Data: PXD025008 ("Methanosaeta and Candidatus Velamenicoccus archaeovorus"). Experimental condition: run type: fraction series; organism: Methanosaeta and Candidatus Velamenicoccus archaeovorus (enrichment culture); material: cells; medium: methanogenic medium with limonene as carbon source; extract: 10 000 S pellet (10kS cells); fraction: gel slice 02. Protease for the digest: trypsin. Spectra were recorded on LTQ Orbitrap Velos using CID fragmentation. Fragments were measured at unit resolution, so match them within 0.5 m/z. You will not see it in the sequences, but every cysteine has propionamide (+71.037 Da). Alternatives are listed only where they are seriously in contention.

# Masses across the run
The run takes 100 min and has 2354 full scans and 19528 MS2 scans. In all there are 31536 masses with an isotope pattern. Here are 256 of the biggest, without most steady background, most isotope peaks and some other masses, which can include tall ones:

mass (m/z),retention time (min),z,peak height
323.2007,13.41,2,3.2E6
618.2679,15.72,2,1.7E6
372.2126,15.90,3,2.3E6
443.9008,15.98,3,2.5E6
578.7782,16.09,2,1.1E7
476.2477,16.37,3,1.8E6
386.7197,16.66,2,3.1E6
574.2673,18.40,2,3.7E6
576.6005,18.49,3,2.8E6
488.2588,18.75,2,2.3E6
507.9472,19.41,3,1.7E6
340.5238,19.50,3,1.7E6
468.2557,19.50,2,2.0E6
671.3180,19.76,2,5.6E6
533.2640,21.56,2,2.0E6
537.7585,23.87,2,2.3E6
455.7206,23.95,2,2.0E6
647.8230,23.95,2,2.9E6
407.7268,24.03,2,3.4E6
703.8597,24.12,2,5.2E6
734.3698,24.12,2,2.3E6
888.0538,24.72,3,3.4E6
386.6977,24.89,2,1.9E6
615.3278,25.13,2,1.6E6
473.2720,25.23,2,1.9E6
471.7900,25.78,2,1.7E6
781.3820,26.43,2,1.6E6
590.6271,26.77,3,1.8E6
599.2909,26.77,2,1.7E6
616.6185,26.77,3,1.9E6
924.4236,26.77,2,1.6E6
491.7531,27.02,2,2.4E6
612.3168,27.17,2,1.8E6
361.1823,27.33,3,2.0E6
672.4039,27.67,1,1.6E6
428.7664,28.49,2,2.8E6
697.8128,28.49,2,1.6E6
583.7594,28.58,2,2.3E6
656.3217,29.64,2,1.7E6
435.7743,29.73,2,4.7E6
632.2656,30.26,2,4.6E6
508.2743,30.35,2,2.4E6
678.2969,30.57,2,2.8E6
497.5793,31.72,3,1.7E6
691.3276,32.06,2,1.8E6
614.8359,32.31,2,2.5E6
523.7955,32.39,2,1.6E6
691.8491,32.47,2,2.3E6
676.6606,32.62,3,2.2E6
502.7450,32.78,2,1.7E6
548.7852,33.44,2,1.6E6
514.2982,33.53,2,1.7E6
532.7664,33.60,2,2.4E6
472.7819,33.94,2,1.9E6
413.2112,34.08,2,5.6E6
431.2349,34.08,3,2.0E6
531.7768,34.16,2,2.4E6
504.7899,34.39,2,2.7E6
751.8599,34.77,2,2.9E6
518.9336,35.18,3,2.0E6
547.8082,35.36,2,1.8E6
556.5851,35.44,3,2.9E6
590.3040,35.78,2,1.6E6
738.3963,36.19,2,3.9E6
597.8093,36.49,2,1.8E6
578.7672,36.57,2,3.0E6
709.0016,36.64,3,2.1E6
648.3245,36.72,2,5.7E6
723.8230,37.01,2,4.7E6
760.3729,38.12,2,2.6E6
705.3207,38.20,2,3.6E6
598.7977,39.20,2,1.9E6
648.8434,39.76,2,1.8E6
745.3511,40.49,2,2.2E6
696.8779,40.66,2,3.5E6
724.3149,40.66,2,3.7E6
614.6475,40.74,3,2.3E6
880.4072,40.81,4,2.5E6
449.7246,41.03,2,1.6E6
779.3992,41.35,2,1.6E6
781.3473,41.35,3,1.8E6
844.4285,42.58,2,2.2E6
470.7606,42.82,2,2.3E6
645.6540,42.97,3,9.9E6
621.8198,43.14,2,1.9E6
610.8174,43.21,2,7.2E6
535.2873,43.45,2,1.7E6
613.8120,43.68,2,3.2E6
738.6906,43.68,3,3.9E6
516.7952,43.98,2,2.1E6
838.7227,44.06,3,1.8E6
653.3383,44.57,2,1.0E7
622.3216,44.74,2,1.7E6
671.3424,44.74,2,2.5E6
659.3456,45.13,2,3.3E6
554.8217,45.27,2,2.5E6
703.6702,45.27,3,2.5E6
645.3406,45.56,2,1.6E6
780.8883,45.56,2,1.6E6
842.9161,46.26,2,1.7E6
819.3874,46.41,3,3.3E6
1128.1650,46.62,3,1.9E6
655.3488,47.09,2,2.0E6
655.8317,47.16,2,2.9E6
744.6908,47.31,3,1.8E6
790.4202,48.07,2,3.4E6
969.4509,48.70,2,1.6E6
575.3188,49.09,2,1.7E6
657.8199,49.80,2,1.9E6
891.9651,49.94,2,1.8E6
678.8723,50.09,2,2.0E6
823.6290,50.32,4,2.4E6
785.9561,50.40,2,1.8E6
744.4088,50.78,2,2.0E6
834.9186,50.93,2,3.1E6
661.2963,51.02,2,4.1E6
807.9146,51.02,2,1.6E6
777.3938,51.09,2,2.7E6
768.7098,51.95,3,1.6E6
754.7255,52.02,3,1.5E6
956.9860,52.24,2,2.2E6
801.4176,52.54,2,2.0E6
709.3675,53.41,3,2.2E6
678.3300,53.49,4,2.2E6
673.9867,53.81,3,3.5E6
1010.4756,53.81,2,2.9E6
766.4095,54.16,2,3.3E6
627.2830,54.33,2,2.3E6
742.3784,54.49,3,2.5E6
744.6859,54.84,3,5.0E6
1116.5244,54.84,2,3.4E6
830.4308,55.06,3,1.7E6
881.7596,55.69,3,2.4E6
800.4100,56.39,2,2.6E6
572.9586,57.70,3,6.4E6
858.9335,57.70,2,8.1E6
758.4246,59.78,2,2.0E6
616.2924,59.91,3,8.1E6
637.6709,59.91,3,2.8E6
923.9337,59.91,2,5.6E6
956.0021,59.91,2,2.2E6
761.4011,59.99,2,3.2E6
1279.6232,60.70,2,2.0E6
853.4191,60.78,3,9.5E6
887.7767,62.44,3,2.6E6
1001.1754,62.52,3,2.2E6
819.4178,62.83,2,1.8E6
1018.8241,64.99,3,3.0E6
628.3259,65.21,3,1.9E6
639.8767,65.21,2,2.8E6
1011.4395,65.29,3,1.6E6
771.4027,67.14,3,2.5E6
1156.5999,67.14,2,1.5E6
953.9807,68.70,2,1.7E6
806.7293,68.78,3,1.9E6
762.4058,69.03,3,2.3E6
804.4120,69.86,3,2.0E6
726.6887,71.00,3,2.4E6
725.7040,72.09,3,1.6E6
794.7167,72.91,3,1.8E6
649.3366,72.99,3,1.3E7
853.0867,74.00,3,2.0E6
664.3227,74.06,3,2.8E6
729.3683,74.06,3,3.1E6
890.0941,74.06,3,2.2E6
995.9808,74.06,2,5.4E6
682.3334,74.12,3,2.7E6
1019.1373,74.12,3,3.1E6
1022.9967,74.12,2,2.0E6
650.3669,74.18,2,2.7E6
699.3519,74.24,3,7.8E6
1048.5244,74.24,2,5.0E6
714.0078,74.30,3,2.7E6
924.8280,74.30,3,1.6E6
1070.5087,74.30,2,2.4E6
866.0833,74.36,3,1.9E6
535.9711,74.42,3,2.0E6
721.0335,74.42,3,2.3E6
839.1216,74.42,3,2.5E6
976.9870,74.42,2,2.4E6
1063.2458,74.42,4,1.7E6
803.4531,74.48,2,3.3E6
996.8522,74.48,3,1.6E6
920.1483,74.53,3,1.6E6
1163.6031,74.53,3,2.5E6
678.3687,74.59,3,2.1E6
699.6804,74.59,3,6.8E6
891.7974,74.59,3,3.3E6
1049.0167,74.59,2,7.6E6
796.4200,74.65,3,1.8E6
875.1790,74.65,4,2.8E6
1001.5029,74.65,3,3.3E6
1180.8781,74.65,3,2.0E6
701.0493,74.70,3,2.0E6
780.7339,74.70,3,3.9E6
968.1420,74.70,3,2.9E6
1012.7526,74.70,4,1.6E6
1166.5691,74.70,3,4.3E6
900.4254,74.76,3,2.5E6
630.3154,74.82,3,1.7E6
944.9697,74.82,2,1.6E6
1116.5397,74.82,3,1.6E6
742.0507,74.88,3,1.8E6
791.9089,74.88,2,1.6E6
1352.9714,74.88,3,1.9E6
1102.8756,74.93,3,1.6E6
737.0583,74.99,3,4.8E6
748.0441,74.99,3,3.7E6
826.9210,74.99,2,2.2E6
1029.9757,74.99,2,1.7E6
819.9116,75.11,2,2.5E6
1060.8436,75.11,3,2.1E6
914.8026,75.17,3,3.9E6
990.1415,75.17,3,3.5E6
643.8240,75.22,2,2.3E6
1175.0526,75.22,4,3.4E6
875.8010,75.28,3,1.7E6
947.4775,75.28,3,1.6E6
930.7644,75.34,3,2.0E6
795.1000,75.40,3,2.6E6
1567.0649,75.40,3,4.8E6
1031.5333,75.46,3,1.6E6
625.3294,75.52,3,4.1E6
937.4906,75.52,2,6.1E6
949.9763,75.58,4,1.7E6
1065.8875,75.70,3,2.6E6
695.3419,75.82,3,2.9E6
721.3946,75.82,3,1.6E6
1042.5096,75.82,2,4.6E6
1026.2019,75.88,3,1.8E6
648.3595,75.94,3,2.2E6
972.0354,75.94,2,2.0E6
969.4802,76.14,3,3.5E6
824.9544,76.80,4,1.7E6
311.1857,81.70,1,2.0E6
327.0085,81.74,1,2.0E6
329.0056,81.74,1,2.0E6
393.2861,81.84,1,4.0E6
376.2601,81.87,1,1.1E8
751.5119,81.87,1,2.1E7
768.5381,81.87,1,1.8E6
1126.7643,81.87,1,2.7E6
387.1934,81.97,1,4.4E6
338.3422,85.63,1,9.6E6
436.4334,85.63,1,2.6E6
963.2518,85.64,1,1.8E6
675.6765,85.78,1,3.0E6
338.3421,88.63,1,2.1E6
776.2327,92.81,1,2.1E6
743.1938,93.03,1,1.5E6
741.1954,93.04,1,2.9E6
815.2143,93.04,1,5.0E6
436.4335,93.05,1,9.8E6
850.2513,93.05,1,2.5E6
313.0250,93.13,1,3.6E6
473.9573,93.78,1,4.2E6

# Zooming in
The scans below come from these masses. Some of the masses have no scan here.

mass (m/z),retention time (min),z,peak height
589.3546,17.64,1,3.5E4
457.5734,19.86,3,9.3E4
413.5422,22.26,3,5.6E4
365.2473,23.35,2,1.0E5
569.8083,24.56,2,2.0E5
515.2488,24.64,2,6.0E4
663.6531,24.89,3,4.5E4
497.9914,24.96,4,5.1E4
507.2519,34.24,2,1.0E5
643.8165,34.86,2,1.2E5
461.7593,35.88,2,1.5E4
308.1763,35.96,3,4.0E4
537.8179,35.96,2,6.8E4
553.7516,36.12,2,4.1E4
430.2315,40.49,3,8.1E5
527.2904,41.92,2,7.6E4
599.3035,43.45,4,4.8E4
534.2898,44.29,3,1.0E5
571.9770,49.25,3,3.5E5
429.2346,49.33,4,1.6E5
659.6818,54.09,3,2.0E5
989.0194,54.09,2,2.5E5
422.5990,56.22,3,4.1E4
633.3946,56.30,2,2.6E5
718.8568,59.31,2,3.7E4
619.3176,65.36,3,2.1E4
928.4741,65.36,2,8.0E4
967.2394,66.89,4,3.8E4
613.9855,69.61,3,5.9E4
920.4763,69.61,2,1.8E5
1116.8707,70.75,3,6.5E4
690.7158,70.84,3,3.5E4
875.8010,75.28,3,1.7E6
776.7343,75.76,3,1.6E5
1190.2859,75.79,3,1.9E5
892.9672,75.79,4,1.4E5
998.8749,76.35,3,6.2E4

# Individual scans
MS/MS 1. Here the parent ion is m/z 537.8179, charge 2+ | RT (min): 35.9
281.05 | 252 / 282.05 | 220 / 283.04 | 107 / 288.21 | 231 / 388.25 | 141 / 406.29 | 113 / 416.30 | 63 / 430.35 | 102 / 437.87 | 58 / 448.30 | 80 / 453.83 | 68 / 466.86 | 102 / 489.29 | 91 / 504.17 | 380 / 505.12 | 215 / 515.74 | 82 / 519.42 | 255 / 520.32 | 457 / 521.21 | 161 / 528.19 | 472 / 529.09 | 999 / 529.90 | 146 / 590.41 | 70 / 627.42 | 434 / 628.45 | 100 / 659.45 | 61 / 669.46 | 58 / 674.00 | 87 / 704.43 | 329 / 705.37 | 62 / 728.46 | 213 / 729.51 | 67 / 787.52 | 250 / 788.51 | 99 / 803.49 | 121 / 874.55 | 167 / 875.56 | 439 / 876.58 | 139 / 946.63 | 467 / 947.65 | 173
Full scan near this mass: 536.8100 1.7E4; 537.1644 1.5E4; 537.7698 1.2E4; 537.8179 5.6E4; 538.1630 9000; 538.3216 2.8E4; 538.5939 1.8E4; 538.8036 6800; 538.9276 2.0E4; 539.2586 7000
Candidate peptides:
- KAFTPLELR, 99%
Peak assignments:
288.21 y2
430.35 b4-H2O
448.30 b4
529.09 p-H2O++
627.42 y5
628.45 y5 iso1
728.46 y6
729.51 y6 iso1
787.52 b7
788.51 b7 iso1
875.56 y7
876.58 y7 iso1
946.63 y8
947.65 y8 iso1

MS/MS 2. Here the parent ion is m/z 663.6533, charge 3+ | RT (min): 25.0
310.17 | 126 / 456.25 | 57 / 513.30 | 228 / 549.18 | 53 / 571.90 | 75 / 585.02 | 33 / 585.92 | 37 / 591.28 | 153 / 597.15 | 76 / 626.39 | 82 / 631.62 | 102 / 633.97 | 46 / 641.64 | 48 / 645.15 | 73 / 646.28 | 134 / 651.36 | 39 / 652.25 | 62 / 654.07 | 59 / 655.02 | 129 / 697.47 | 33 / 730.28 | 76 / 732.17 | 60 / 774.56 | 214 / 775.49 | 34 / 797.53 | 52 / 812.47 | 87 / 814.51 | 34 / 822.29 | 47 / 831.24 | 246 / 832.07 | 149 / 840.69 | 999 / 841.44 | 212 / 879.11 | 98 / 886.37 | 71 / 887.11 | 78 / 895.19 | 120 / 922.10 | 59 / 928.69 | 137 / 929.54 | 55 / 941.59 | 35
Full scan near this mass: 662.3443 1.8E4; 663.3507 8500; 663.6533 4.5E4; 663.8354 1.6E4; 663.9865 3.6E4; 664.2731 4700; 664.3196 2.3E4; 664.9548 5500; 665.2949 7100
Candidate peptides:
- AEQLAQTHHTQAFTDYK, 99%
Peak assignments:
310.17 y2
513.30 b5
774.56 y13++
831.24 y14++ or b15-H2O++
840.69 b15++
895.19 y15++
922.10 b16++

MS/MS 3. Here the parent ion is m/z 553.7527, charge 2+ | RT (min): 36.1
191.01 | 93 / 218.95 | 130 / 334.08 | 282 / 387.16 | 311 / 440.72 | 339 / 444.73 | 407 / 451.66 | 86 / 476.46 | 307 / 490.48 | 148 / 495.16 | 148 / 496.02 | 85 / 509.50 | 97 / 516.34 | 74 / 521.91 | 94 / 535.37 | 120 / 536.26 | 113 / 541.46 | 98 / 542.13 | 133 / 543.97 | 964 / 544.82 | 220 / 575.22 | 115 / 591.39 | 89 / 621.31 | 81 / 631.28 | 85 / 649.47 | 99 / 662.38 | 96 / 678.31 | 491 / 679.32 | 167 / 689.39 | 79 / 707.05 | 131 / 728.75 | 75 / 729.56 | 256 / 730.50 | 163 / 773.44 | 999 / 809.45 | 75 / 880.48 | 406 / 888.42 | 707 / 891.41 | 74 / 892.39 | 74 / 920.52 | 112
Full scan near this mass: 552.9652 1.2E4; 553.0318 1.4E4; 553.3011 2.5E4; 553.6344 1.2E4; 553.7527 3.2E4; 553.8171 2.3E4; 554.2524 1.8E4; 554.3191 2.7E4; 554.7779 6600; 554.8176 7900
Candidate peptides:
- SMDPEAGMLR, 90%
Peak assignments:
191.01 a2
218.95 b2
334.08 b3
387.16 y7++
444.73 y8++
542.13 b5-H2O
631.28 b6
773.44 y7
888.42 y8

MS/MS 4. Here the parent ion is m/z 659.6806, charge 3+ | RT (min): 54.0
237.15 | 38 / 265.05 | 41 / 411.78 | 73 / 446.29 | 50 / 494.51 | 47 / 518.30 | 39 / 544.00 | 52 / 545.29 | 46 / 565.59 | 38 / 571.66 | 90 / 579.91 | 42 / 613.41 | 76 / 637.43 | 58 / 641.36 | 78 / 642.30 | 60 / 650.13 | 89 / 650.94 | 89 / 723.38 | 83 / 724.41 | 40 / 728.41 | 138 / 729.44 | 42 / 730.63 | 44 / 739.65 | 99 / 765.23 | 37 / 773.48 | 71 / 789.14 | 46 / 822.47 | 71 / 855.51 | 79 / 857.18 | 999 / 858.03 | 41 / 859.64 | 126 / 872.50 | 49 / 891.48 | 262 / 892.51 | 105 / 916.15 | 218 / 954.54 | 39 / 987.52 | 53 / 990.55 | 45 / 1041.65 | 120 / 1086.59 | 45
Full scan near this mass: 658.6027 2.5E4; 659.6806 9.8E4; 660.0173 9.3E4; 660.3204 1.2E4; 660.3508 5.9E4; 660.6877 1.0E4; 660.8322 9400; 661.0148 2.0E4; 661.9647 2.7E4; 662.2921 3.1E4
Candidate peptides:
- TYPGVSPTIAVYDPQGALK, 90%
Peak assignments:
237.15 a2
265.05 b2
446.29 y8++
494.51 b10++
518.30 b5
544.00 b11++
613.41 y6
728.41 y7
729.44 y7 iso1
730.63 y14++
857.18 y17++
859.64 b17++
891.48 y8
892.51 y8 iso1
916.15 b18++
987.52 b10
990.55 y9
1086.59 b11

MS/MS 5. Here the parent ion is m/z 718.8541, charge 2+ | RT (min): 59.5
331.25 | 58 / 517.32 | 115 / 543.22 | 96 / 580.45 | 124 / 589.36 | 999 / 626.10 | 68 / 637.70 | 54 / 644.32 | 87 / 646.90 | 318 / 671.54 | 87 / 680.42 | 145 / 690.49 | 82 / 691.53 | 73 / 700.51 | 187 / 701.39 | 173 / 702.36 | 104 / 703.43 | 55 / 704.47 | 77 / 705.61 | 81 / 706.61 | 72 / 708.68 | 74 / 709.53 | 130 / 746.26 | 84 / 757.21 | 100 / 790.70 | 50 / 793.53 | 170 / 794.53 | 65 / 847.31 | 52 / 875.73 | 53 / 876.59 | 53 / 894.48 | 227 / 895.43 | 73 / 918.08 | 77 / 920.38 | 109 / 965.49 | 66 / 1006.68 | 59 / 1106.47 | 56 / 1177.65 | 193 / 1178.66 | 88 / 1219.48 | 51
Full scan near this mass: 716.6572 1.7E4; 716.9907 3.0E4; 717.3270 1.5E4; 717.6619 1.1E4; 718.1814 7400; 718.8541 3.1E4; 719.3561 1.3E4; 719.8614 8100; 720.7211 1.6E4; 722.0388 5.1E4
Candidate peptides:
- GSDPDATLYWLAK, 99%
Peak assignments:
331.25 y3
517.32 y4
543.22 b6
580.45 y10-H2O++
589.36 y10++
644.32 b7
646.90 y11++
680.42 y5
690.49 y12++
757.21 b8
793.53 y6
794.53 y6 iso1
894.48 y7
895.43 y7 iso1
920.38 b9
965.49 y8
1106.47 b10
1177.65 y10
1178.66 y10 iso1
1219.48 b11

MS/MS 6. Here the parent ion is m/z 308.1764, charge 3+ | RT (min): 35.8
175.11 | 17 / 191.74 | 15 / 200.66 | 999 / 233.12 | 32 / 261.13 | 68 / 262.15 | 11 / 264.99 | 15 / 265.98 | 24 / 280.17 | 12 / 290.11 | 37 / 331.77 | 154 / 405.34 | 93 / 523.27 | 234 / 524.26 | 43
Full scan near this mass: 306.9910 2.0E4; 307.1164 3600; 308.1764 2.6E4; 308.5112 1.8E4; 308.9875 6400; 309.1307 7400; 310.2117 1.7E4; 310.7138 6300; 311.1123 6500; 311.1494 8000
Candidate peptides:
- LFFDPKR, 99%
Peak assignments:
200.66 y3++
233.12 a2
261.13 b2
331.77 y5++
405.34 y6++
523.27 b4
524.26 b4 iso1

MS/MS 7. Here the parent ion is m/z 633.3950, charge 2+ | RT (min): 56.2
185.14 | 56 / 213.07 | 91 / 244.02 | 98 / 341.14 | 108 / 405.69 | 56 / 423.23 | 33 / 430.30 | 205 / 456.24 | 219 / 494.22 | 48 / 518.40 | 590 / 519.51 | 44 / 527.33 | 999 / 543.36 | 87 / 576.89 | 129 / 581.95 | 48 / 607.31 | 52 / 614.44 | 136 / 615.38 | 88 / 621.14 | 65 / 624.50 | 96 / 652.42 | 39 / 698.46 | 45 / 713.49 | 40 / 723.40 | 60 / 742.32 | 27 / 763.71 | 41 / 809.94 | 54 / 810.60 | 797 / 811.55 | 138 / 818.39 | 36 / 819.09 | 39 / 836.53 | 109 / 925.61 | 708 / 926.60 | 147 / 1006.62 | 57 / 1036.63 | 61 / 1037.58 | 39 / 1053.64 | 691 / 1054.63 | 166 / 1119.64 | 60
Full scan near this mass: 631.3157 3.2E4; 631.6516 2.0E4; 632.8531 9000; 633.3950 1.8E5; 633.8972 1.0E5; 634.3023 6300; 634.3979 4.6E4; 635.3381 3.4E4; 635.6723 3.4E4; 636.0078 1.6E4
Candidate peptides:
- LVQDPVALGLLK, 99%
Peak assignments:
185.14 a2
213.07 b2
341.14 b3
405.69 y8++
430.30 y4
456.24 b4
518.40 y10-H2O++
527.33 y10++
543.36 y5
576.89 y11++
614.44 y6
624.50 p-H2O++
652.42 b6
713.49 y7
723.40 b7
810.60 y8
811.55 y8 iso1
818.39 b8-H2O
836.53 b8
925.61 y9
926.60 y9 iso1
1006.62 b10
1036.63 y10-NH3
1037.58 y10-NH3 iso1
1053.64 y10
1054.63 y10 iso1
1119.64 b11

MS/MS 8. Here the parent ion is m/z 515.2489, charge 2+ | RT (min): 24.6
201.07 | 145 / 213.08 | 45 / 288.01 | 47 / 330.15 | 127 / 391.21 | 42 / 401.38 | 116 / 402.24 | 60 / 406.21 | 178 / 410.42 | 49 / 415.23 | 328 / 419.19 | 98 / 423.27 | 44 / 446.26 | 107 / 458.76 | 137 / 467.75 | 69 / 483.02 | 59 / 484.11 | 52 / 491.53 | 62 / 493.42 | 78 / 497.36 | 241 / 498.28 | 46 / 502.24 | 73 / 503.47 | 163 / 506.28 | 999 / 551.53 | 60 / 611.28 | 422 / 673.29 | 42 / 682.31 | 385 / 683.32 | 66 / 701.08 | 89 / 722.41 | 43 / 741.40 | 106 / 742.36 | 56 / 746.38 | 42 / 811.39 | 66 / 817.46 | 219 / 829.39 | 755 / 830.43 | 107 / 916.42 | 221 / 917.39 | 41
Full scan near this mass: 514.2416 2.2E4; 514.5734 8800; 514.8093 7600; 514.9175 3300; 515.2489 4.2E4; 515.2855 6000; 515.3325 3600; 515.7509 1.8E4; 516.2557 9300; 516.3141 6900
Candidate peptides:
- ISFATSM[Oxidation]EK, 99%
Peak assignments:
201.07 b2
330.15 b3-H2O
391.21 a4
406.21 y3-NH3 or y7-H2O++
415.23 y7++
419.19 b4
423.27 y3
458.76 y8++
502.24 b5-H2O
506.28 p-H2O++
611.28 y5
682.31 y6
683.32 y6 iso1
811.39 y7-H2O
829.39 y7
830.43 y7 iso1
916.42 y8
917.39 y8 iso1

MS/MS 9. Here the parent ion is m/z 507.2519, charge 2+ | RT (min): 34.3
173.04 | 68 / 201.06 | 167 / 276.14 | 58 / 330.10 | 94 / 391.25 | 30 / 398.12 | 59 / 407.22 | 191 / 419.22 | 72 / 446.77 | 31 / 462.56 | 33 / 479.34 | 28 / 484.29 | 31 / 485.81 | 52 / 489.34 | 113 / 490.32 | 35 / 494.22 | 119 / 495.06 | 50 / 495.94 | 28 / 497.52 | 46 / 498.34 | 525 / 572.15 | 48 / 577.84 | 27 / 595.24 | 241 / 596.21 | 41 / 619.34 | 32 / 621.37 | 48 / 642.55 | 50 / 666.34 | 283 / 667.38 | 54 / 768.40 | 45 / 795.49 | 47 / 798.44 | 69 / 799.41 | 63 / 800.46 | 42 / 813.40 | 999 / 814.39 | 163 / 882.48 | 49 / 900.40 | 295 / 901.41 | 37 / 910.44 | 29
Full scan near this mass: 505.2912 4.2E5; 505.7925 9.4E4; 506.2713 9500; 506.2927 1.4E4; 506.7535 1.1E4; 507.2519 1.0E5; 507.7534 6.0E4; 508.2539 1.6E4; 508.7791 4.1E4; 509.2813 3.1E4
Against scan 8, this peptide measures about 15.99 Da lighter. Shared peaks include that scan's b2 and b4. Moved by the same mass: that scan's y3 to 407.22, y5 to 595.24, y6 to 666.34, y7 to 813.40, y8 to 900.40.
Candidate peptides:
- ISFATSMEK, 99%
Peak assignments:
173.04 a2
201.06 b2
276.14 y2
330.10 b3-H2O
391.25 a4
407.22 y3
419.22 b4
494.22 y4
495.06 y4 iso1
498.34 p-H2O++
595.24 y5
596.21 y5 iso1
666.34 y6
667.38 y6 iso1
813.40 y7
814.39 y7 iso1
882.48 y8-H2O
900.40 y8
901.41 y8 iso1

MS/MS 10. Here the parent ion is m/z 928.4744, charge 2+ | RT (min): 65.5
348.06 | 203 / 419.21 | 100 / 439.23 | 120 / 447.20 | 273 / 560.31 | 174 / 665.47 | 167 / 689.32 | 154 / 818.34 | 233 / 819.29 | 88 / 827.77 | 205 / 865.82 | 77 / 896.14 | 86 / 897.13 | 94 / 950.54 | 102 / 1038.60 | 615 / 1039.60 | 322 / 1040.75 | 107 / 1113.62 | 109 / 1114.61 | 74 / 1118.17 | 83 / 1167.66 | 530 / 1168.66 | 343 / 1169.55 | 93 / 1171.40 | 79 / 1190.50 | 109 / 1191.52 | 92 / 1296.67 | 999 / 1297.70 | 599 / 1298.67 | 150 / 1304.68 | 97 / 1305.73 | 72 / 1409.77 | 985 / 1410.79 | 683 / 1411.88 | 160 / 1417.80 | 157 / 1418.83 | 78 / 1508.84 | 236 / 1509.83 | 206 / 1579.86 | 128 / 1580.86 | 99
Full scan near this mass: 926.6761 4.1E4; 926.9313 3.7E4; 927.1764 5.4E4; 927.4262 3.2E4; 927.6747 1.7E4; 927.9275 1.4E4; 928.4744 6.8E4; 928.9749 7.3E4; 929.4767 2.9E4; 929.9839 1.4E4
Candidate peptides:
- M[Oxidation]EAVIEEPYILIYEK, 99%
Peak assignments:
348.06 b3
419.21 a4
439.23 y3
447.20 b4
560.31 b5
665.47 y5
689.32 b6
818.34 b7
819.29 b7 iso1
1038.60 y8
1039.60 y8 iso1
1167.66 y9
1168.66 y9 iso1
1296.67 y10
1297.70 y10 iso1
1304.68 b11
1305.73 b11 iso1
1409.77 y11
1410.79 y11 iso1
1417.80 b12
1418.83 b12 iso1
1508.84 y12
1509.83 y12 iso1
1579.86 y13

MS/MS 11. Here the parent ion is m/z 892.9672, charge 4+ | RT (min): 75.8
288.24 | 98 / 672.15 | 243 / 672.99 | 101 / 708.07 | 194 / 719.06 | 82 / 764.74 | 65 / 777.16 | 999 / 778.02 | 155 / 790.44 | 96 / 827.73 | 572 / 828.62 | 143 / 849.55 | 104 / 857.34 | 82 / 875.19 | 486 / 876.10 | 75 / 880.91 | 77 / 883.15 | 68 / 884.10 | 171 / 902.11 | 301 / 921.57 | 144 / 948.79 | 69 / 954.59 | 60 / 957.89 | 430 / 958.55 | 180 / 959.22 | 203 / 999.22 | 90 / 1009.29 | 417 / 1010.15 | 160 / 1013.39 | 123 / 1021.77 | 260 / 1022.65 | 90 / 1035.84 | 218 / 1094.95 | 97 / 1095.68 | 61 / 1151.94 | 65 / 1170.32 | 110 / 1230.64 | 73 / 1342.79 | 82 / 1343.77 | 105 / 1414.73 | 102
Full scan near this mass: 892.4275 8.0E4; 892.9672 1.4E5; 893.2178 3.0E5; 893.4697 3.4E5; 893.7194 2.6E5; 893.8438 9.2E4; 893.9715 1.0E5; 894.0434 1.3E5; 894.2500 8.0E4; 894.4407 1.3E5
Candidate peptides:
- FEAVDEVDPDIIALQFLTPIPGSPIWEEATKK, 90%
Peak assignments:
672.15 y12++
708.07 b13++
777.16 y14++
790.44 b7
827.73 y15++
875.19 y16-H2O++
884.10 y16++
902.11 b16++
948.79 y17-H2O++
957.89 y17++
958.55 b17++
1009.29 b18++
1021.77 y18++
1170.32 y21++
1230.64 b11
1342.79 y12
1343.77 b12
1414.73 b13

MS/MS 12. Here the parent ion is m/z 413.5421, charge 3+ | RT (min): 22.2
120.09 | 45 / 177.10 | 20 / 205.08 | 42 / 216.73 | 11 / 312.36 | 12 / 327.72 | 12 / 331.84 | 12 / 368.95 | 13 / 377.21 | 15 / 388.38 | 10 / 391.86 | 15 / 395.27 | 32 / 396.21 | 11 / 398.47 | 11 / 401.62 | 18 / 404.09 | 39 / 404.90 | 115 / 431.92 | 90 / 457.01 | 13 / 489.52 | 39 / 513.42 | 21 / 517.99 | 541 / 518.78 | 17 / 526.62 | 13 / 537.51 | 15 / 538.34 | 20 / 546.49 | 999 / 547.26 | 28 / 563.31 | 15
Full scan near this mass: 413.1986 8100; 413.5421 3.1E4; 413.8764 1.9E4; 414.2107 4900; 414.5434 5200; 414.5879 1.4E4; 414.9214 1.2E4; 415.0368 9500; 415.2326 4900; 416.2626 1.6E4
Candidate peptides:
- FGGDSITETRR, 99%
Peak assignments:
177.10 a2
205.08 b2
395.27 b8-H2O++
404.09 b8++
431.92 y7++
489.52 y8++
517.99 y9++
546.49 y10++

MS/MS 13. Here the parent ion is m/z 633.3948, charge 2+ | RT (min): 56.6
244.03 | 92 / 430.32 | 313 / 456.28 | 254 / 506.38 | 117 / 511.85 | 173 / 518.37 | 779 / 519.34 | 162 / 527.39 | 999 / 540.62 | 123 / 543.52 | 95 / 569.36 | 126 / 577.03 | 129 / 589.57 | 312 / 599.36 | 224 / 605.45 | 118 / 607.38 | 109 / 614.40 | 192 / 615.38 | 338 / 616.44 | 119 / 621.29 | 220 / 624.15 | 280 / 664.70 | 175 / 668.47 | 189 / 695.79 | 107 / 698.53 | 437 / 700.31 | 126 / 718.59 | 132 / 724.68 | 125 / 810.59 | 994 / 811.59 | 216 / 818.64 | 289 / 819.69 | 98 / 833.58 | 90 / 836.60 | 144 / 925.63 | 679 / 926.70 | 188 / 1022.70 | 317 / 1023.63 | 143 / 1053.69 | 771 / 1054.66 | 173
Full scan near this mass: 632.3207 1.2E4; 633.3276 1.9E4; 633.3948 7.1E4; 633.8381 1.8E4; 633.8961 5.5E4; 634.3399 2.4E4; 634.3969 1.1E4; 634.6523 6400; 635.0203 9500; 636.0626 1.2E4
Same precursor as scan 7 and at about the same time. Recurring here: that scan's y4, y5, y6, y8, y9, y10, y10++ and y11++.
Candidate peptides:
- LVQDPVALGLLK, 99%
Peak assignments:
430.32 y4
456.28 b4
527.39 y10++
543.52 y5
577.03 y11++
614.40 y6
810.59 y8
811.59 y8 iso1
836.60 b8
925.63 y9
926.70 y9 iso1
1053.69 y10
1054.66 y10 iso1

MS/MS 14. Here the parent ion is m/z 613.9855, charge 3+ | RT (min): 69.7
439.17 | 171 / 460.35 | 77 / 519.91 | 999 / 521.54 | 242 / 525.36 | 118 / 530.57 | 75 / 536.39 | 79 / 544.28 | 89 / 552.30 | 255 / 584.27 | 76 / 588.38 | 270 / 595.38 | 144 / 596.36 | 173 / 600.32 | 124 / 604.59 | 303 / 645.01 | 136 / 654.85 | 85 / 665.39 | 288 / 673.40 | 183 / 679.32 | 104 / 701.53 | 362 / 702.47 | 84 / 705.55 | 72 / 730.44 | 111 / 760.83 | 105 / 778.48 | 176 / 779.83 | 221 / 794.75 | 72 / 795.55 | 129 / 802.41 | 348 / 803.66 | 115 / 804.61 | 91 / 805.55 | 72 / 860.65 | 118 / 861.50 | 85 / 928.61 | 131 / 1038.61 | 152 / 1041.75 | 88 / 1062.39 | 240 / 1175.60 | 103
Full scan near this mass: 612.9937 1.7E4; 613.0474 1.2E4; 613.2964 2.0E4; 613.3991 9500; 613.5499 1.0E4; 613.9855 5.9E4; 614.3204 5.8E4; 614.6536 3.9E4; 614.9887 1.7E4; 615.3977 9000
Relative to scan 10, this peptide measures about 16.00 Da lighter. Recurring here: that scan's y3, y5 and y8. Moved by the same mass: scan 10's b5 to 544.28, b6 to 673.40, b7 to 802.41.
Candidate peptides:
- MEAVIEEPYILIYEK, 99%
Peak assignments:
439.17 y3
519.91 y8++
544.28 b5
552.30 y4
584.27 y9++
588.38 b10++
645.01 b11++
665.39 y5
673.40 b6
701.53 b12++
705.55 y11++
778.48 y6
802.41 b7
1038.61 y8
1062.39 b9
1175.60 b10

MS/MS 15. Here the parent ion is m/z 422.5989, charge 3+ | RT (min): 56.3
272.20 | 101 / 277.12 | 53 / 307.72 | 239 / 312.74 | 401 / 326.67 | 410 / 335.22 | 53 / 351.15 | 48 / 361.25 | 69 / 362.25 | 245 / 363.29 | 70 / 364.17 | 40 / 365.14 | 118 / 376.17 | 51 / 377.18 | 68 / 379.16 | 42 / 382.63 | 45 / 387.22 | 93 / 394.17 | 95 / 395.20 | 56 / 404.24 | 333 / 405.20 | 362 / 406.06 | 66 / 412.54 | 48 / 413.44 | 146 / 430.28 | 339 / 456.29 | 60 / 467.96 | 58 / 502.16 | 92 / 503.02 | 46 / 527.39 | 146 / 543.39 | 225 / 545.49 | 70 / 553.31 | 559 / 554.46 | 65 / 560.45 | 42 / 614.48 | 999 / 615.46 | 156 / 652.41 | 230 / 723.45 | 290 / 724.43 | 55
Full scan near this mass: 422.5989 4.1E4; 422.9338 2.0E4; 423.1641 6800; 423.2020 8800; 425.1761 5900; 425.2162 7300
The same neutral mass as scan 13, in a different charge state and at about the same time. The peaks in common include that scan's b4, y4, y5, y6 and y10++.
Candidate peptides:
- LVQDPVALGLLK, 99%
Peak assignments:
272.20 y5++
307.72 y6++
326.67 b6++
362.25 b7++
430.28 y4
456.29 b4
527.39 y10++
543.39 y5
553.31 b5
554.46 b5 iso1
560.45 b11++
614.48 y6
615.46 y6 iso1
652.41 b6
723.45 b7
724.43 b7 iso1

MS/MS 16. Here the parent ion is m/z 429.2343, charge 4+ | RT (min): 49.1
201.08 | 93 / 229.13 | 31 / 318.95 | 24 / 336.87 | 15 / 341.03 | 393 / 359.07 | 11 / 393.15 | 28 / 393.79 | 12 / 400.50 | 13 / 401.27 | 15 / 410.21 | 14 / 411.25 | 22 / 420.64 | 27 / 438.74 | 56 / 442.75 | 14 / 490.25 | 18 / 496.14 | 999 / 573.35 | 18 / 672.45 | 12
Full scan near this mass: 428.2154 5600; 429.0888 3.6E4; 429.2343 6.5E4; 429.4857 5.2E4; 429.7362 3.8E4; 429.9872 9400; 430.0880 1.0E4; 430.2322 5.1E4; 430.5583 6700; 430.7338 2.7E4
Candidate peptides:
- DIGDSKDVVIVAAHFK, 90%
Peak assignments:
201.08 a2 or b4++
229.13 b2
393.15 y7++
438.74 y12+++
496.14 y14+++

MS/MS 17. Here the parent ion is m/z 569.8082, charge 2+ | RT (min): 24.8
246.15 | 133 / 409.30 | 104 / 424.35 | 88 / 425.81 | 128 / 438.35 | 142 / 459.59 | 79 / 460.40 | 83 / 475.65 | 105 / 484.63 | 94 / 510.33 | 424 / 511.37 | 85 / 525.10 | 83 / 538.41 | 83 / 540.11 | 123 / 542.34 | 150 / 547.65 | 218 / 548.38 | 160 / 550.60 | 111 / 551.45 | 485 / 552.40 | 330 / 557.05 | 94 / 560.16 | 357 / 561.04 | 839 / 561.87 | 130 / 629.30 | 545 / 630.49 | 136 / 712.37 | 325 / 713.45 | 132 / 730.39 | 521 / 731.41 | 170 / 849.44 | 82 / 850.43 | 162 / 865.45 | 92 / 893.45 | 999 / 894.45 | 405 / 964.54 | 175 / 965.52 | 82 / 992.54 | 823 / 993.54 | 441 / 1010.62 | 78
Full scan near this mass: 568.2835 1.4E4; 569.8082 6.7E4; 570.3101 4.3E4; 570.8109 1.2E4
Candidate peptides:
- RETLETYVK, 99%
Peak assignments:
246.15 y2
409.30 y3
510.33 y4
511.37 y4 iso1
561.04 p-H2O++
629.30 b5
630.49 b5 iso1
712.37 b6-H2O
713.45 b6-H2O iso1
730.39 b6
731.41 b6 iso1
865.45 a7
893.45 b7
894.45 b7 iso1
964.54 y8-H2O or a8
992.54 b8
993.54 b8 iso1

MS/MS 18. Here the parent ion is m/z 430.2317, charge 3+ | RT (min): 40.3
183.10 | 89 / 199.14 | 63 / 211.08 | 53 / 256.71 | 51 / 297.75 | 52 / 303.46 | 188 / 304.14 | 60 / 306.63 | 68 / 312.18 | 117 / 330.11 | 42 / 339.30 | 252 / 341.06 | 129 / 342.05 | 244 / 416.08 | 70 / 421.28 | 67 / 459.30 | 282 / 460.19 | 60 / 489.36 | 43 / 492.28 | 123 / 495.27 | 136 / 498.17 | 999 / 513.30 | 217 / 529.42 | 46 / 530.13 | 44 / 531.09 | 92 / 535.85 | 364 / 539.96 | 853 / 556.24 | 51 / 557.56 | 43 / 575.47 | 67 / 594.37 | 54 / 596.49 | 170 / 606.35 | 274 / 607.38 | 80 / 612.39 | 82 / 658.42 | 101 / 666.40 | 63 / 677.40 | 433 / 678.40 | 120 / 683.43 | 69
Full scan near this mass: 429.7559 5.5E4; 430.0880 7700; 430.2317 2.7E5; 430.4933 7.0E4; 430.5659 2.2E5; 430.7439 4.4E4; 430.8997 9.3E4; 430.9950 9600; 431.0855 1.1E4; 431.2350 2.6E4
Candidate peptides: none found

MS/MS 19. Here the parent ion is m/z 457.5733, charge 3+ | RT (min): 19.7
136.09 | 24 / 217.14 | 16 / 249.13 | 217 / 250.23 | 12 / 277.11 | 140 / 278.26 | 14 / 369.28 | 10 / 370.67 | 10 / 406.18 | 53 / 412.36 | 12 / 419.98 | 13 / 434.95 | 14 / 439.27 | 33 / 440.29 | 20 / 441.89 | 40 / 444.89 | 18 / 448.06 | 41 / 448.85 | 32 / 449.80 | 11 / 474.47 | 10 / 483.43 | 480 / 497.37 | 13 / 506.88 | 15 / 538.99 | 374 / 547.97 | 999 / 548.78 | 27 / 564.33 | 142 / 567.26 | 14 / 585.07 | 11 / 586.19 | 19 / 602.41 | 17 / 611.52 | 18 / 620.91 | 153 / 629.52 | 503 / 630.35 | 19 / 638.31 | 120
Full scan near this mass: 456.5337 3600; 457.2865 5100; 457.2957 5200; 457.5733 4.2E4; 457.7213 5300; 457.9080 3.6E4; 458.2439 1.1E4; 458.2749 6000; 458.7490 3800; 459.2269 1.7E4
Candidate peptides:
- IYEPQGADKPPR, 99%
Peak assignments:
136.09 imm(Y)
249.13 a2 or y4++
277.11 b2
406.18 b3
483.43 y9++
538.99 y10-H2O++
547.97 y10++
629.52 y11++

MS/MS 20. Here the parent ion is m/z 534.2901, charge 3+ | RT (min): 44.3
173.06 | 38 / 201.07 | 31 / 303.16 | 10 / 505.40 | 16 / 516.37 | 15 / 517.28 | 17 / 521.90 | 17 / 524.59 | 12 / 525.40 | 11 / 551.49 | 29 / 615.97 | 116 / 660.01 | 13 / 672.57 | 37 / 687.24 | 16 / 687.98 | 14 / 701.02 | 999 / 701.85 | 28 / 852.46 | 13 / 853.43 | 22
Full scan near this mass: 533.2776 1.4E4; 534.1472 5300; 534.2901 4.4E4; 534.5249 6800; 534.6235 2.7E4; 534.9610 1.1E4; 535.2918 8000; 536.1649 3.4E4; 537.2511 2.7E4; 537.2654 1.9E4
Candidate peptides:
- SLGIEPVASELSDKR, 90%
Peak assignments:
173.06 a2
201.07 b2
551.49 y10++
615.97 y11++
672.57 y12++
701.02 y13++

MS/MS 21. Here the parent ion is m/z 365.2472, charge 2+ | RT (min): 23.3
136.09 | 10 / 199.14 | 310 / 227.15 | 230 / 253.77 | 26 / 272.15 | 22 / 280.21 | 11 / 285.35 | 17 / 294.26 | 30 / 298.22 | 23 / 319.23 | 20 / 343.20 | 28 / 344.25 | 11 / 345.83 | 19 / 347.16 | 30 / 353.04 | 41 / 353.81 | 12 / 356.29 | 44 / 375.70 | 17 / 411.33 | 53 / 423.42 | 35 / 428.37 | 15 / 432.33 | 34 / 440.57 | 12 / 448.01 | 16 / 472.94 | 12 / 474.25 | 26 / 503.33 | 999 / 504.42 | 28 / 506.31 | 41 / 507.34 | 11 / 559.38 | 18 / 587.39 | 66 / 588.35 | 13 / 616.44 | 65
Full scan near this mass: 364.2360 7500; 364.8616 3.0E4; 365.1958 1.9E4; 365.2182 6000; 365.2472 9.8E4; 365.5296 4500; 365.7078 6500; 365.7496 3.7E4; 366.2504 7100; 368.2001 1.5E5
Candidate peptides:
- IIAIATK, 98%
Peak assignments:
199.14 a2
227.15 b2
298.22 b3
319.23 y3
356.29 p-H2O++
411.33 b4
432.33 y4
503.33 y5
504.42 y5 iso1
616.44 y6

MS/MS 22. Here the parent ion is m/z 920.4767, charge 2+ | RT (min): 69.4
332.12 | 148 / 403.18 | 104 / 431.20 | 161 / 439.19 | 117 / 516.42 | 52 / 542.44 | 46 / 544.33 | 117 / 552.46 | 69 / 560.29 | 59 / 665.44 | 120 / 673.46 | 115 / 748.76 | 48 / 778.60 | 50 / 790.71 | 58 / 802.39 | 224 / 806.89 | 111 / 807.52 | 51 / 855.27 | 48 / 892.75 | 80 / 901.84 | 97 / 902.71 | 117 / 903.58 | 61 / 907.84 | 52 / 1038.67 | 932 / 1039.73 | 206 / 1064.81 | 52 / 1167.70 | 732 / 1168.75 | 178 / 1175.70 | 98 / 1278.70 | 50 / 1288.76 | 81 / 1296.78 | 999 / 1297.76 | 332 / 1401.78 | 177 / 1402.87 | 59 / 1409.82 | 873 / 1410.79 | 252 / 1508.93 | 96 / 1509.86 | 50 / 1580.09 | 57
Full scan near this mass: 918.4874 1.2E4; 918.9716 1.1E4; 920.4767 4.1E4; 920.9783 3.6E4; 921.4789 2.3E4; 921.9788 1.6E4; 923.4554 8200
The same neutral mass as scan 14, in a different charge state and at about the same time. Shared peaks include that scan's b6, b7, b10, y3, y4, y5, y6 and y8.
Candidate peptides:
- MEAVIEEPYILIYEK, 99%
Peak assignments:
332.12 b3
403.18 a4
431.20 b4
439.19 y3
516.42 a5
544.33 b5
552.46 y4
665.44 y5
673.46 b6
778.60 y6
790.71 y13++
802.39 b7
855.27 y14++
1038.67 y8
1039.73 y8 iso1
1167.70 y9
1168.75 y9 iso1
1175.70 b10
1278.70 y10-H2O
1288.76 b11
1296.78 y10
1297.76 y10 iso1
1401.78 b12
1402.87 b12 iso1
1409.82 y11
1410.79 y11 iso1
1508.93 y12
1509.86 y12 iso1
1580.09 y13

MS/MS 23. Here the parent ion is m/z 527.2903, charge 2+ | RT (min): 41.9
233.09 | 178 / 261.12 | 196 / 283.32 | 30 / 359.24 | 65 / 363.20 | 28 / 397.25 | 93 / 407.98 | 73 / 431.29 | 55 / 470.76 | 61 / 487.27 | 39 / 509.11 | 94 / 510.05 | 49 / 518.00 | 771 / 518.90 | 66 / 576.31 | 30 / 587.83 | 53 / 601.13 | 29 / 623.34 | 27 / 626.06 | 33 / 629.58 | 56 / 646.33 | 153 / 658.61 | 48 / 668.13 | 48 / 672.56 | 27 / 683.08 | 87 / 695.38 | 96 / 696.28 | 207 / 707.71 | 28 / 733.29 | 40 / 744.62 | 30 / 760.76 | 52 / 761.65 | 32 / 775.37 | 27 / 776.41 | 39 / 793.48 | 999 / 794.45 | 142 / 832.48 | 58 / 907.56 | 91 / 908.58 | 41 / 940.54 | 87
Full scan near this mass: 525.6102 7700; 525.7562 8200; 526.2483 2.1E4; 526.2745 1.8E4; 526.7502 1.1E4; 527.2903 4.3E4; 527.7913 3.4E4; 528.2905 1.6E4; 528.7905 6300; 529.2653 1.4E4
Candidate peptides:
- IFFQSGLNK, 99%
Peak assignments:
233.09 a2
261.12 y2 or b2
397.25 y7++
431.29 y4
470.76 y8++
518.00 p-H2O++
623.34 b5
646.33 y6
793.48 y7 or b7
907.56 b8
908.58 b8 iso1
940.54 y8

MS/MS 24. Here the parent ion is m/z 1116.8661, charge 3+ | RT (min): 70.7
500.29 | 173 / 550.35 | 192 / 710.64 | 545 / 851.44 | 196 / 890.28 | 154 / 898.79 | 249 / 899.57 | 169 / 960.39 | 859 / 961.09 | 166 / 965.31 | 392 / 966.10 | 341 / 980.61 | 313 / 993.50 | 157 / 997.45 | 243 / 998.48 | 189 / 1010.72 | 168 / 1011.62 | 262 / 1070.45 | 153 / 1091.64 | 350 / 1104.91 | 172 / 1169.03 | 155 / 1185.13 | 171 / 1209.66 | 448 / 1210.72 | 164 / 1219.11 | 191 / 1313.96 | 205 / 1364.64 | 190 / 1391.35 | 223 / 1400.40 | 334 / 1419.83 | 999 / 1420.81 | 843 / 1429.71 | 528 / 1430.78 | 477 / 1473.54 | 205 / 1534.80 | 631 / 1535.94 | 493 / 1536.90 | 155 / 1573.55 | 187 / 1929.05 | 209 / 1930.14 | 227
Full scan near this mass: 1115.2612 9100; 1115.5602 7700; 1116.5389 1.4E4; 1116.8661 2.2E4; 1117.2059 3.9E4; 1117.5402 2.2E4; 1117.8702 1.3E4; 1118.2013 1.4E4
Candidate peptides: unassigned

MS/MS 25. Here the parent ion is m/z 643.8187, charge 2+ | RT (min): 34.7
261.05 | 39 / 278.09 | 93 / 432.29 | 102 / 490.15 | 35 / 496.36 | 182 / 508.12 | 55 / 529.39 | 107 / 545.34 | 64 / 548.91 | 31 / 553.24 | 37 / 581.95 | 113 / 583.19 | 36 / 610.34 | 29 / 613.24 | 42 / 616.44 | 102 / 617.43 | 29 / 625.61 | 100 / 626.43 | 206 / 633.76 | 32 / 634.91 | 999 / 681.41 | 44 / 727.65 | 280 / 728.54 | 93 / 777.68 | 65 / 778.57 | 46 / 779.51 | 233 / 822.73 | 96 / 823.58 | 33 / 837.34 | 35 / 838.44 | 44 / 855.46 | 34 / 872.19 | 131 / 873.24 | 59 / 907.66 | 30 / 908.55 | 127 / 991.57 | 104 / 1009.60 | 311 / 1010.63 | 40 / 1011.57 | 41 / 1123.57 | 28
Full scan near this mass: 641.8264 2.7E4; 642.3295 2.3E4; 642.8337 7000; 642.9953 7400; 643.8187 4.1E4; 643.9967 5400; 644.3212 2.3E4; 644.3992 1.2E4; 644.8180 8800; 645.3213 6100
Candidate peptides:
- YNTEYALGVEK, 99%
Peak assignments:
261.05 b2-NH3
278.09 b2
432.29 y4
490.15 b4-H2O
496.36 y9-H2O++
508.12 b4
545.34 y5
616.44 y6
617.43 y6 iso1
634.91 p-H2O++
779.51 y7
837.34 b7-H2O
838.44 b7-NH3
855.46 b7
908.55 y8
991.57 y9-H2O
1009.60 y9
1010.63 y9 iso1
1011.57 b9

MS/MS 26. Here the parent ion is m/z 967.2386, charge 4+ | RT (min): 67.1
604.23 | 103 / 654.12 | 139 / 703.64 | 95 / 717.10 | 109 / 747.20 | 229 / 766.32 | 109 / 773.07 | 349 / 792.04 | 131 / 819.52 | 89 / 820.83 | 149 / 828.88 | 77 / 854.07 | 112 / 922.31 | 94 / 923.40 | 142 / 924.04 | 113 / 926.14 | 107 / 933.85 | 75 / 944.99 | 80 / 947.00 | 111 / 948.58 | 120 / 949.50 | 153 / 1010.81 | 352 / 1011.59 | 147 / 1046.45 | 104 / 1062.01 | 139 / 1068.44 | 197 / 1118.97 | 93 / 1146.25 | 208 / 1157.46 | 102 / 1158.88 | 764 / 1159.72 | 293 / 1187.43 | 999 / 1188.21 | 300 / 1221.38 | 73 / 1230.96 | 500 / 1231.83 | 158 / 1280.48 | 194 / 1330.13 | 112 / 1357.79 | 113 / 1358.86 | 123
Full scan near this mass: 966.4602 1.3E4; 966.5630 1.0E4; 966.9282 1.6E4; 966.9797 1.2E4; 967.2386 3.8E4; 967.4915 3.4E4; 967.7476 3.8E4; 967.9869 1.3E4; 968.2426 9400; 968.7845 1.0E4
Candidate peptides:
- LRPSSAGYEFVVVSGPQAGLDN[Deamidated]DIVVTDADLDNFKR, 50%
- LRPSSAGYEFVVVSGPQAGLDNDIVVTDADLDN[Deamidated]FKR, 35%
Peak assignments (first sequence):
604.23 b11++
654.12 b12++
703.64 b13++
747.20 b14++
773.07 y21+++
923.40 b18++
926.14 y16++
1010.81 y18++
1046.45 y19++
1158.88 y21++
1187.43 y22++
1230.96 y23++
1280.48 y24++
1330.13 y25++

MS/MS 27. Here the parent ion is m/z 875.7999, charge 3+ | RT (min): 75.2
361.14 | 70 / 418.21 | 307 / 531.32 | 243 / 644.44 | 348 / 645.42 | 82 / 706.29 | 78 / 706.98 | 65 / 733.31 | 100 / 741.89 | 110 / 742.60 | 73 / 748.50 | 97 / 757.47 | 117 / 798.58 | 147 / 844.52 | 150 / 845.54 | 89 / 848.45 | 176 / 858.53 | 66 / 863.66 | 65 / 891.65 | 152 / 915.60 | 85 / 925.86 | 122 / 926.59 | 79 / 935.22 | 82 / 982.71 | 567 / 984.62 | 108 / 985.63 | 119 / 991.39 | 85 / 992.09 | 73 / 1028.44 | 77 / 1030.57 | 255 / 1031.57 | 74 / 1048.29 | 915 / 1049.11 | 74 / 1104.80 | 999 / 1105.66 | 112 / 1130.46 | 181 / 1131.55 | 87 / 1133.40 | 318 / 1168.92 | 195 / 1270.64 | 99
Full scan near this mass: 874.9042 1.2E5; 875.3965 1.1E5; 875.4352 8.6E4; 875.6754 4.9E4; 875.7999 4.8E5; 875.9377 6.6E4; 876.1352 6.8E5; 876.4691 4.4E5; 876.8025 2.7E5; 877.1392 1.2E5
Candidate peptides:
- TQVLQYDPANPLAAIDASLIIGADR, 99%
Peak assignments:
361.14 y3
418.21 y4
531.32 y5
644.44 y6
645.42 y6 iso1
706.29 b13++
733.31 b6
741.89 b14++
748.50 y15++
757.47 y7
798.58 b15++
844.52 y8
845.54 y8 iso1
848.45 b7
891.65 b17++
915.60 y9
935.22 b18++
982.71 b19-H2O++
991.39 b19++
1028.44 y20++
1030.57 y10
1031.57 y10 iso1
1048.29 b20++
1104.80 b21++
1130.46 b10
1131.55 b10 iso1
1133.40 b22++
1168.92 b23++

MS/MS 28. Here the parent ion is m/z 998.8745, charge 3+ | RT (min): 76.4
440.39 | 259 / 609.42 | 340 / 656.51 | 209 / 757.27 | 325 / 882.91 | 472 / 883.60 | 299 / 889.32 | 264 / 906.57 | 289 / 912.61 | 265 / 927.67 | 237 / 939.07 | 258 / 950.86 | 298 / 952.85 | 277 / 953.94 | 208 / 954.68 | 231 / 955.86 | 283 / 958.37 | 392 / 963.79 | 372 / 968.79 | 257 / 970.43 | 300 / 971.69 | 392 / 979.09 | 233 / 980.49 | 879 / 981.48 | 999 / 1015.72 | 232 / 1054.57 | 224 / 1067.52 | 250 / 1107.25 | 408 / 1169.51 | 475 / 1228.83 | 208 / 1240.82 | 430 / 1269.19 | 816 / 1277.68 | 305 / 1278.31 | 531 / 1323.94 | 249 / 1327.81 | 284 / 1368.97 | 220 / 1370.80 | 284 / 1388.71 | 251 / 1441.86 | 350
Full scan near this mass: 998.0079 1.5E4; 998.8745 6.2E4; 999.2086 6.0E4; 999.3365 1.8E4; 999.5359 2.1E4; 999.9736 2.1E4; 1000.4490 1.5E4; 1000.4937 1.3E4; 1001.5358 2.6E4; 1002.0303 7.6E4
Candidate peptides:
- LVVVVSALGDTTDELIELAGQITSEPPAR picked at isotope +1, 80%
Peak assignments:
440.39 y4
656.51 y6
757.27 y7 or b15++
970.43 y18++ or b19++
1054.57 b11
1107.25 y21++
1169.51 b23++
1277.68 b25++

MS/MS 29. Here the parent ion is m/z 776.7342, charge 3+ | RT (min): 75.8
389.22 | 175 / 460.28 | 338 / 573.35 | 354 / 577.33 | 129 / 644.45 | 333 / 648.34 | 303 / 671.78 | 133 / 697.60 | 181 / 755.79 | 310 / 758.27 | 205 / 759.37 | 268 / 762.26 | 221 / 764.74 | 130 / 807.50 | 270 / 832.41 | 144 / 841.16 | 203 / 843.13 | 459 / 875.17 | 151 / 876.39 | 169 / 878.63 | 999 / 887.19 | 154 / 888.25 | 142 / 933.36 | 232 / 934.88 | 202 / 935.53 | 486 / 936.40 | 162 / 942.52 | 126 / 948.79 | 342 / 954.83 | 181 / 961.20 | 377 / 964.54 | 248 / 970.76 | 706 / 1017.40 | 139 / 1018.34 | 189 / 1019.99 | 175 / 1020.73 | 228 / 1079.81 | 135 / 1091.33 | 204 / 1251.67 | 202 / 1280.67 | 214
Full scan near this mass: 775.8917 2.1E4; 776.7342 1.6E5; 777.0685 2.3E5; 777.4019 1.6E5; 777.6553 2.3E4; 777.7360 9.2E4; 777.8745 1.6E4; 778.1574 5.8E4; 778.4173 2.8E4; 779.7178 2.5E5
Candidate peptides:
- EVGFFSIGTNDLIQYALAVDR, 90%
Peak assignments:
389.22 y3
460.28 y4
573.35 y5
644.45 y6
697.60 b13++
807.50 y7
843.13 b15++
875.17 y16++
878.63 b16++
934.88 b17++
935.53 y8
936.40 y8 iso1
948.79 y17++
970.76 b18++
1019.99 b19++
1091.33 y20-H2O++
1280.67 b12

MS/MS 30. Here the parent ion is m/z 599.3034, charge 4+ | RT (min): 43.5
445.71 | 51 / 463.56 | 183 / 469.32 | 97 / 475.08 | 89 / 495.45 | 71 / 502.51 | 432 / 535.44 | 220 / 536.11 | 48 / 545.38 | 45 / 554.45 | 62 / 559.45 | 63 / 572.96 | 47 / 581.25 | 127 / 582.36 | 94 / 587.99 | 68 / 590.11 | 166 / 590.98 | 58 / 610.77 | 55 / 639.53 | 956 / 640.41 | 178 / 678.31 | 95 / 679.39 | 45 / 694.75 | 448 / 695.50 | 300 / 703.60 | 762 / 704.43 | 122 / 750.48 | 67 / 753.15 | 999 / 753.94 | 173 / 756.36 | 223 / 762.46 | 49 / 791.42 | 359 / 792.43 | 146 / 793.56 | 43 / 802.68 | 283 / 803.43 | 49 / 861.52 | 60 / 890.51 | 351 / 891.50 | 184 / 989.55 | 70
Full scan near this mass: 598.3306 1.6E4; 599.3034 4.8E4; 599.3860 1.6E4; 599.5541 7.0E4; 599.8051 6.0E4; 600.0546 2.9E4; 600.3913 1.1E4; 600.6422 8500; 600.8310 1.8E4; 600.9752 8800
Candidate peptides:
- KFGETDIVVQGIEAHHEEVEK, 90%
Peak assignments:
469.32 y12+++
495.45 b9++
502.51 y13+++
535.44 y14+++ or a5
554.45 y9++
559.45 b10++
610.77 y10++
639.53 y11++
678.31 b6
679.39 b6 iso1
703.60 y12++
753.15 y13++
756.36 y20+++
791.42 b7
792.43 b7 iso1
802.68 y14++
890.51 b8
891.50 b8 iso1
989.55 b9

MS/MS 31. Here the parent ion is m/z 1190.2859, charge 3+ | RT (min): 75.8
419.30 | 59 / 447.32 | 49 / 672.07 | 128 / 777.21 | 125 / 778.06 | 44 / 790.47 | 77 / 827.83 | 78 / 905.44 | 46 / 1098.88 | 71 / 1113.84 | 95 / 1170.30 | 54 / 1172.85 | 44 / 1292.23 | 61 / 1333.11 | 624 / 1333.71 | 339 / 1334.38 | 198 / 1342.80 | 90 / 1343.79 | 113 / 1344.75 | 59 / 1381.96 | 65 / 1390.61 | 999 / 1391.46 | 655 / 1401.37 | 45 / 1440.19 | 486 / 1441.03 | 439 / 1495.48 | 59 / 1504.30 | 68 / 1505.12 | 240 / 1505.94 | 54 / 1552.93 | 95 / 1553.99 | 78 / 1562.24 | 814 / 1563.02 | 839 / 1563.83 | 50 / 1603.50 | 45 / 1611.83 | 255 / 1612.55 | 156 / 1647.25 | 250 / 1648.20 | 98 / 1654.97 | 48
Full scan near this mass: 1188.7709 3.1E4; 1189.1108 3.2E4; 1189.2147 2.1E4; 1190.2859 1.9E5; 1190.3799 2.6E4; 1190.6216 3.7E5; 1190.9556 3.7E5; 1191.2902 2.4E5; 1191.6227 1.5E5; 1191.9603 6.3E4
Same neutral mass as scan 11, at another charge and at about the same time. Recurring here: scan 11's b7, b12, y12, y12++, y14++, y15++ and y21++.
Candidate peptides:
- FEAVDEVDPDIIALQFLTPIPGSPIWEEATKK, 90%
Peak assignments:
419.30 a4
672.07 y12++
777.21 y14++
790.47 b7
827.83 y15++
905.44 b8
1113.84 y20++
1170.30 y21++
1333.11 y24++
1342.80 y12
1343.79 b12
1344.75 b12 iso1
1390.61 y25++
1440.19 y26++
1495.48 y27-H2O++
1504.30 y27++
1552.93 y14
1553.99 y14 iso1
1562.24 y28++ or b28++
1611.83 y29++
1647.25 y30++

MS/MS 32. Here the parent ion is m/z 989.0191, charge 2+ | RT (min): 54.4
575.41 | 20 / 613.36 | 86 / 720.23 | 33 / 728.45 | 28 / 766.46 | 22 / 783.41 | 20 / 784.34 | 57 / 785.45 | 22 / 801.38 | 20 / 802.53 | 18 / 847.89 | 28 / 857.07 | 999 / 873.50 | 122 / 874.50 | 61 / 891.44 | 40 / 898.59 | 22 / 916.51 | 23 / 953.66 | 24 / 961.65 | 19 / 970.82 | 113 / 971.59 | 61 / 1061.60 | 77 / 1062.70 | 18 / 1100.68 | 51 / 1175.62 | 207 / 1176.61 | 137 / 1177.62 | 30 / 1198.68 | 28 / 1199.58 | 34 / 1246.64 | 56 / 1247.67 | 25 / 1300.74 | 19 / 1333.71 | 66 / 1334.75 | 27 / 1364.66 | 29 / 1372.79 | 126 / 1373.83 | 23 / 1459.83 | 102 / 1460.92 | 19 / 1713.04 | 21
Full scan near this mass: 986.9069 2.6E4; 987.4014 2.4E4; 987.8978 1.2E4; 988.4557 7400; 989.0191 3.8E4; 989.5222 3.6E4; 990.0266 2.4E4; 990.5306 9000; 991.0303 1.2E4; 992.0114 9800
The same neutral mass as scan 4, in a different charge state and at about the same time. The peaks in common include scan 4's y6, y7, y8 and y17++.
Candidate peptides:
- TYPGVSPTIAVYDPQGALK, 90%
Peak assignments:
613.36 y6
728.45 y7
857.07 y17++
873.50 y8-H2O
891.44 y8
898.59 b9-H2O
916.51 b9
1061.60 y10
1062.70 y10 iso1
1364.66 b13
1372.79 y13
1373.83 y13 iso1
1459.83 y14
1460.92 y14 iso1
1713.04 y17

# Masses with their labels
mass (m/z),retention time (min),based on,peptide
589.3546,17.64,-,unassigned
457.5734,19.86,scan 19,IYEPQGADKPPR
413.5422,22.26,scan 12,FGGDSITETRR
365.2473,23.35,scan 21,IIAIATK
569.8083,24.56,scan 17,RETLETYVK
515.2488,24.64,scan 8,ISFATSM[Oxidation]EK
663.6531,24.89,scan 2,AEQLAQTHHTQAFTDYK
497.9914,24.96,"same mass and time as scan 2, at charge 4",AEQLAQTHHTQAFTDYK
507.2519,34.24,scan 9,ISFATSMEK
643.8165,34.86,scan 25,YNTEYALGVEK
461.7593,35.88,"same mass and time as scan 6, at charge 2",LFFDPKR
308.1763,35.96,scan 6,LFFDPKR
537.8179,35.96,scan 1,KAFTPLELR
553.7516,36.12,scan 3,SMDPEAGMLR
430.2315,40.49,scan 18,unassigned
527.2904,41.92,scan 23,IFFQSGLNK
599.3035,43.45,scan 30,KFGETDIVVQGIEAHHEEVEK
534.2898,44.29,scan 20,SLGIEPVASELSDKR
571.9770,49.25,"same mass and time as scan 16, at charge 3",DIGDSKDVVIVAAHFK
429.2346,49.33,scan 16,DIGDSKDVVIVAAHFK
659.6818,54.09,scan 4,TYPGVSPTIAVYDPQGALK
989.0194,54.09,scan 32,TYPGVSPTIAVYDPQGALK
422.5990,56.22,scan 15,LVQDPVALGLLK
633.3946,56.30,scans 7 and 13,LVQDPVALGLLK
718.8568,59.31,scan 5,GSDPDATLYWLAK
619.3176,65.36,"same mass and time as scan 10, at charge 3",M[Oxidation]EAVIEEPYILIYEK
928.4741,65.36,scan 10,M[Oxidation]EAVIEEPYILIYEK
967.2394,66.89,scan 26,LRPSSAGYEFVVVSGPQAGLDN[Deamidated]DIVVTDADLDNFKR (uncertain)
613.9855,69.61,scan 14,MEAVIEEPYILIYEK
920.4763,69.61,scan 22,MEAVIEEPYILIYEK
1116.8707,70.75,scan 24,unassigned
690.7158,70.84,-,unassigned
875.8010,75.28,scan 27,TQVLQYDPANPLAAIDASLIIGADR
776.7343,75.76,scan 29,EVGFFSIGTNDLIQYALAVDR
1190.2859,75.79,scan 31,FEAVDEVDPDIIALQFLTPIPGSPIWEEATKK
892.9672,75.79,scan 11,FEAVDEVDPDIIALQFLTPIPGSPIWEEATKK
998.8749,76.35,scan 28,LVVVVSALGDTTDELIELAGQITSEPPAR picked at isotope +1 (uncertain)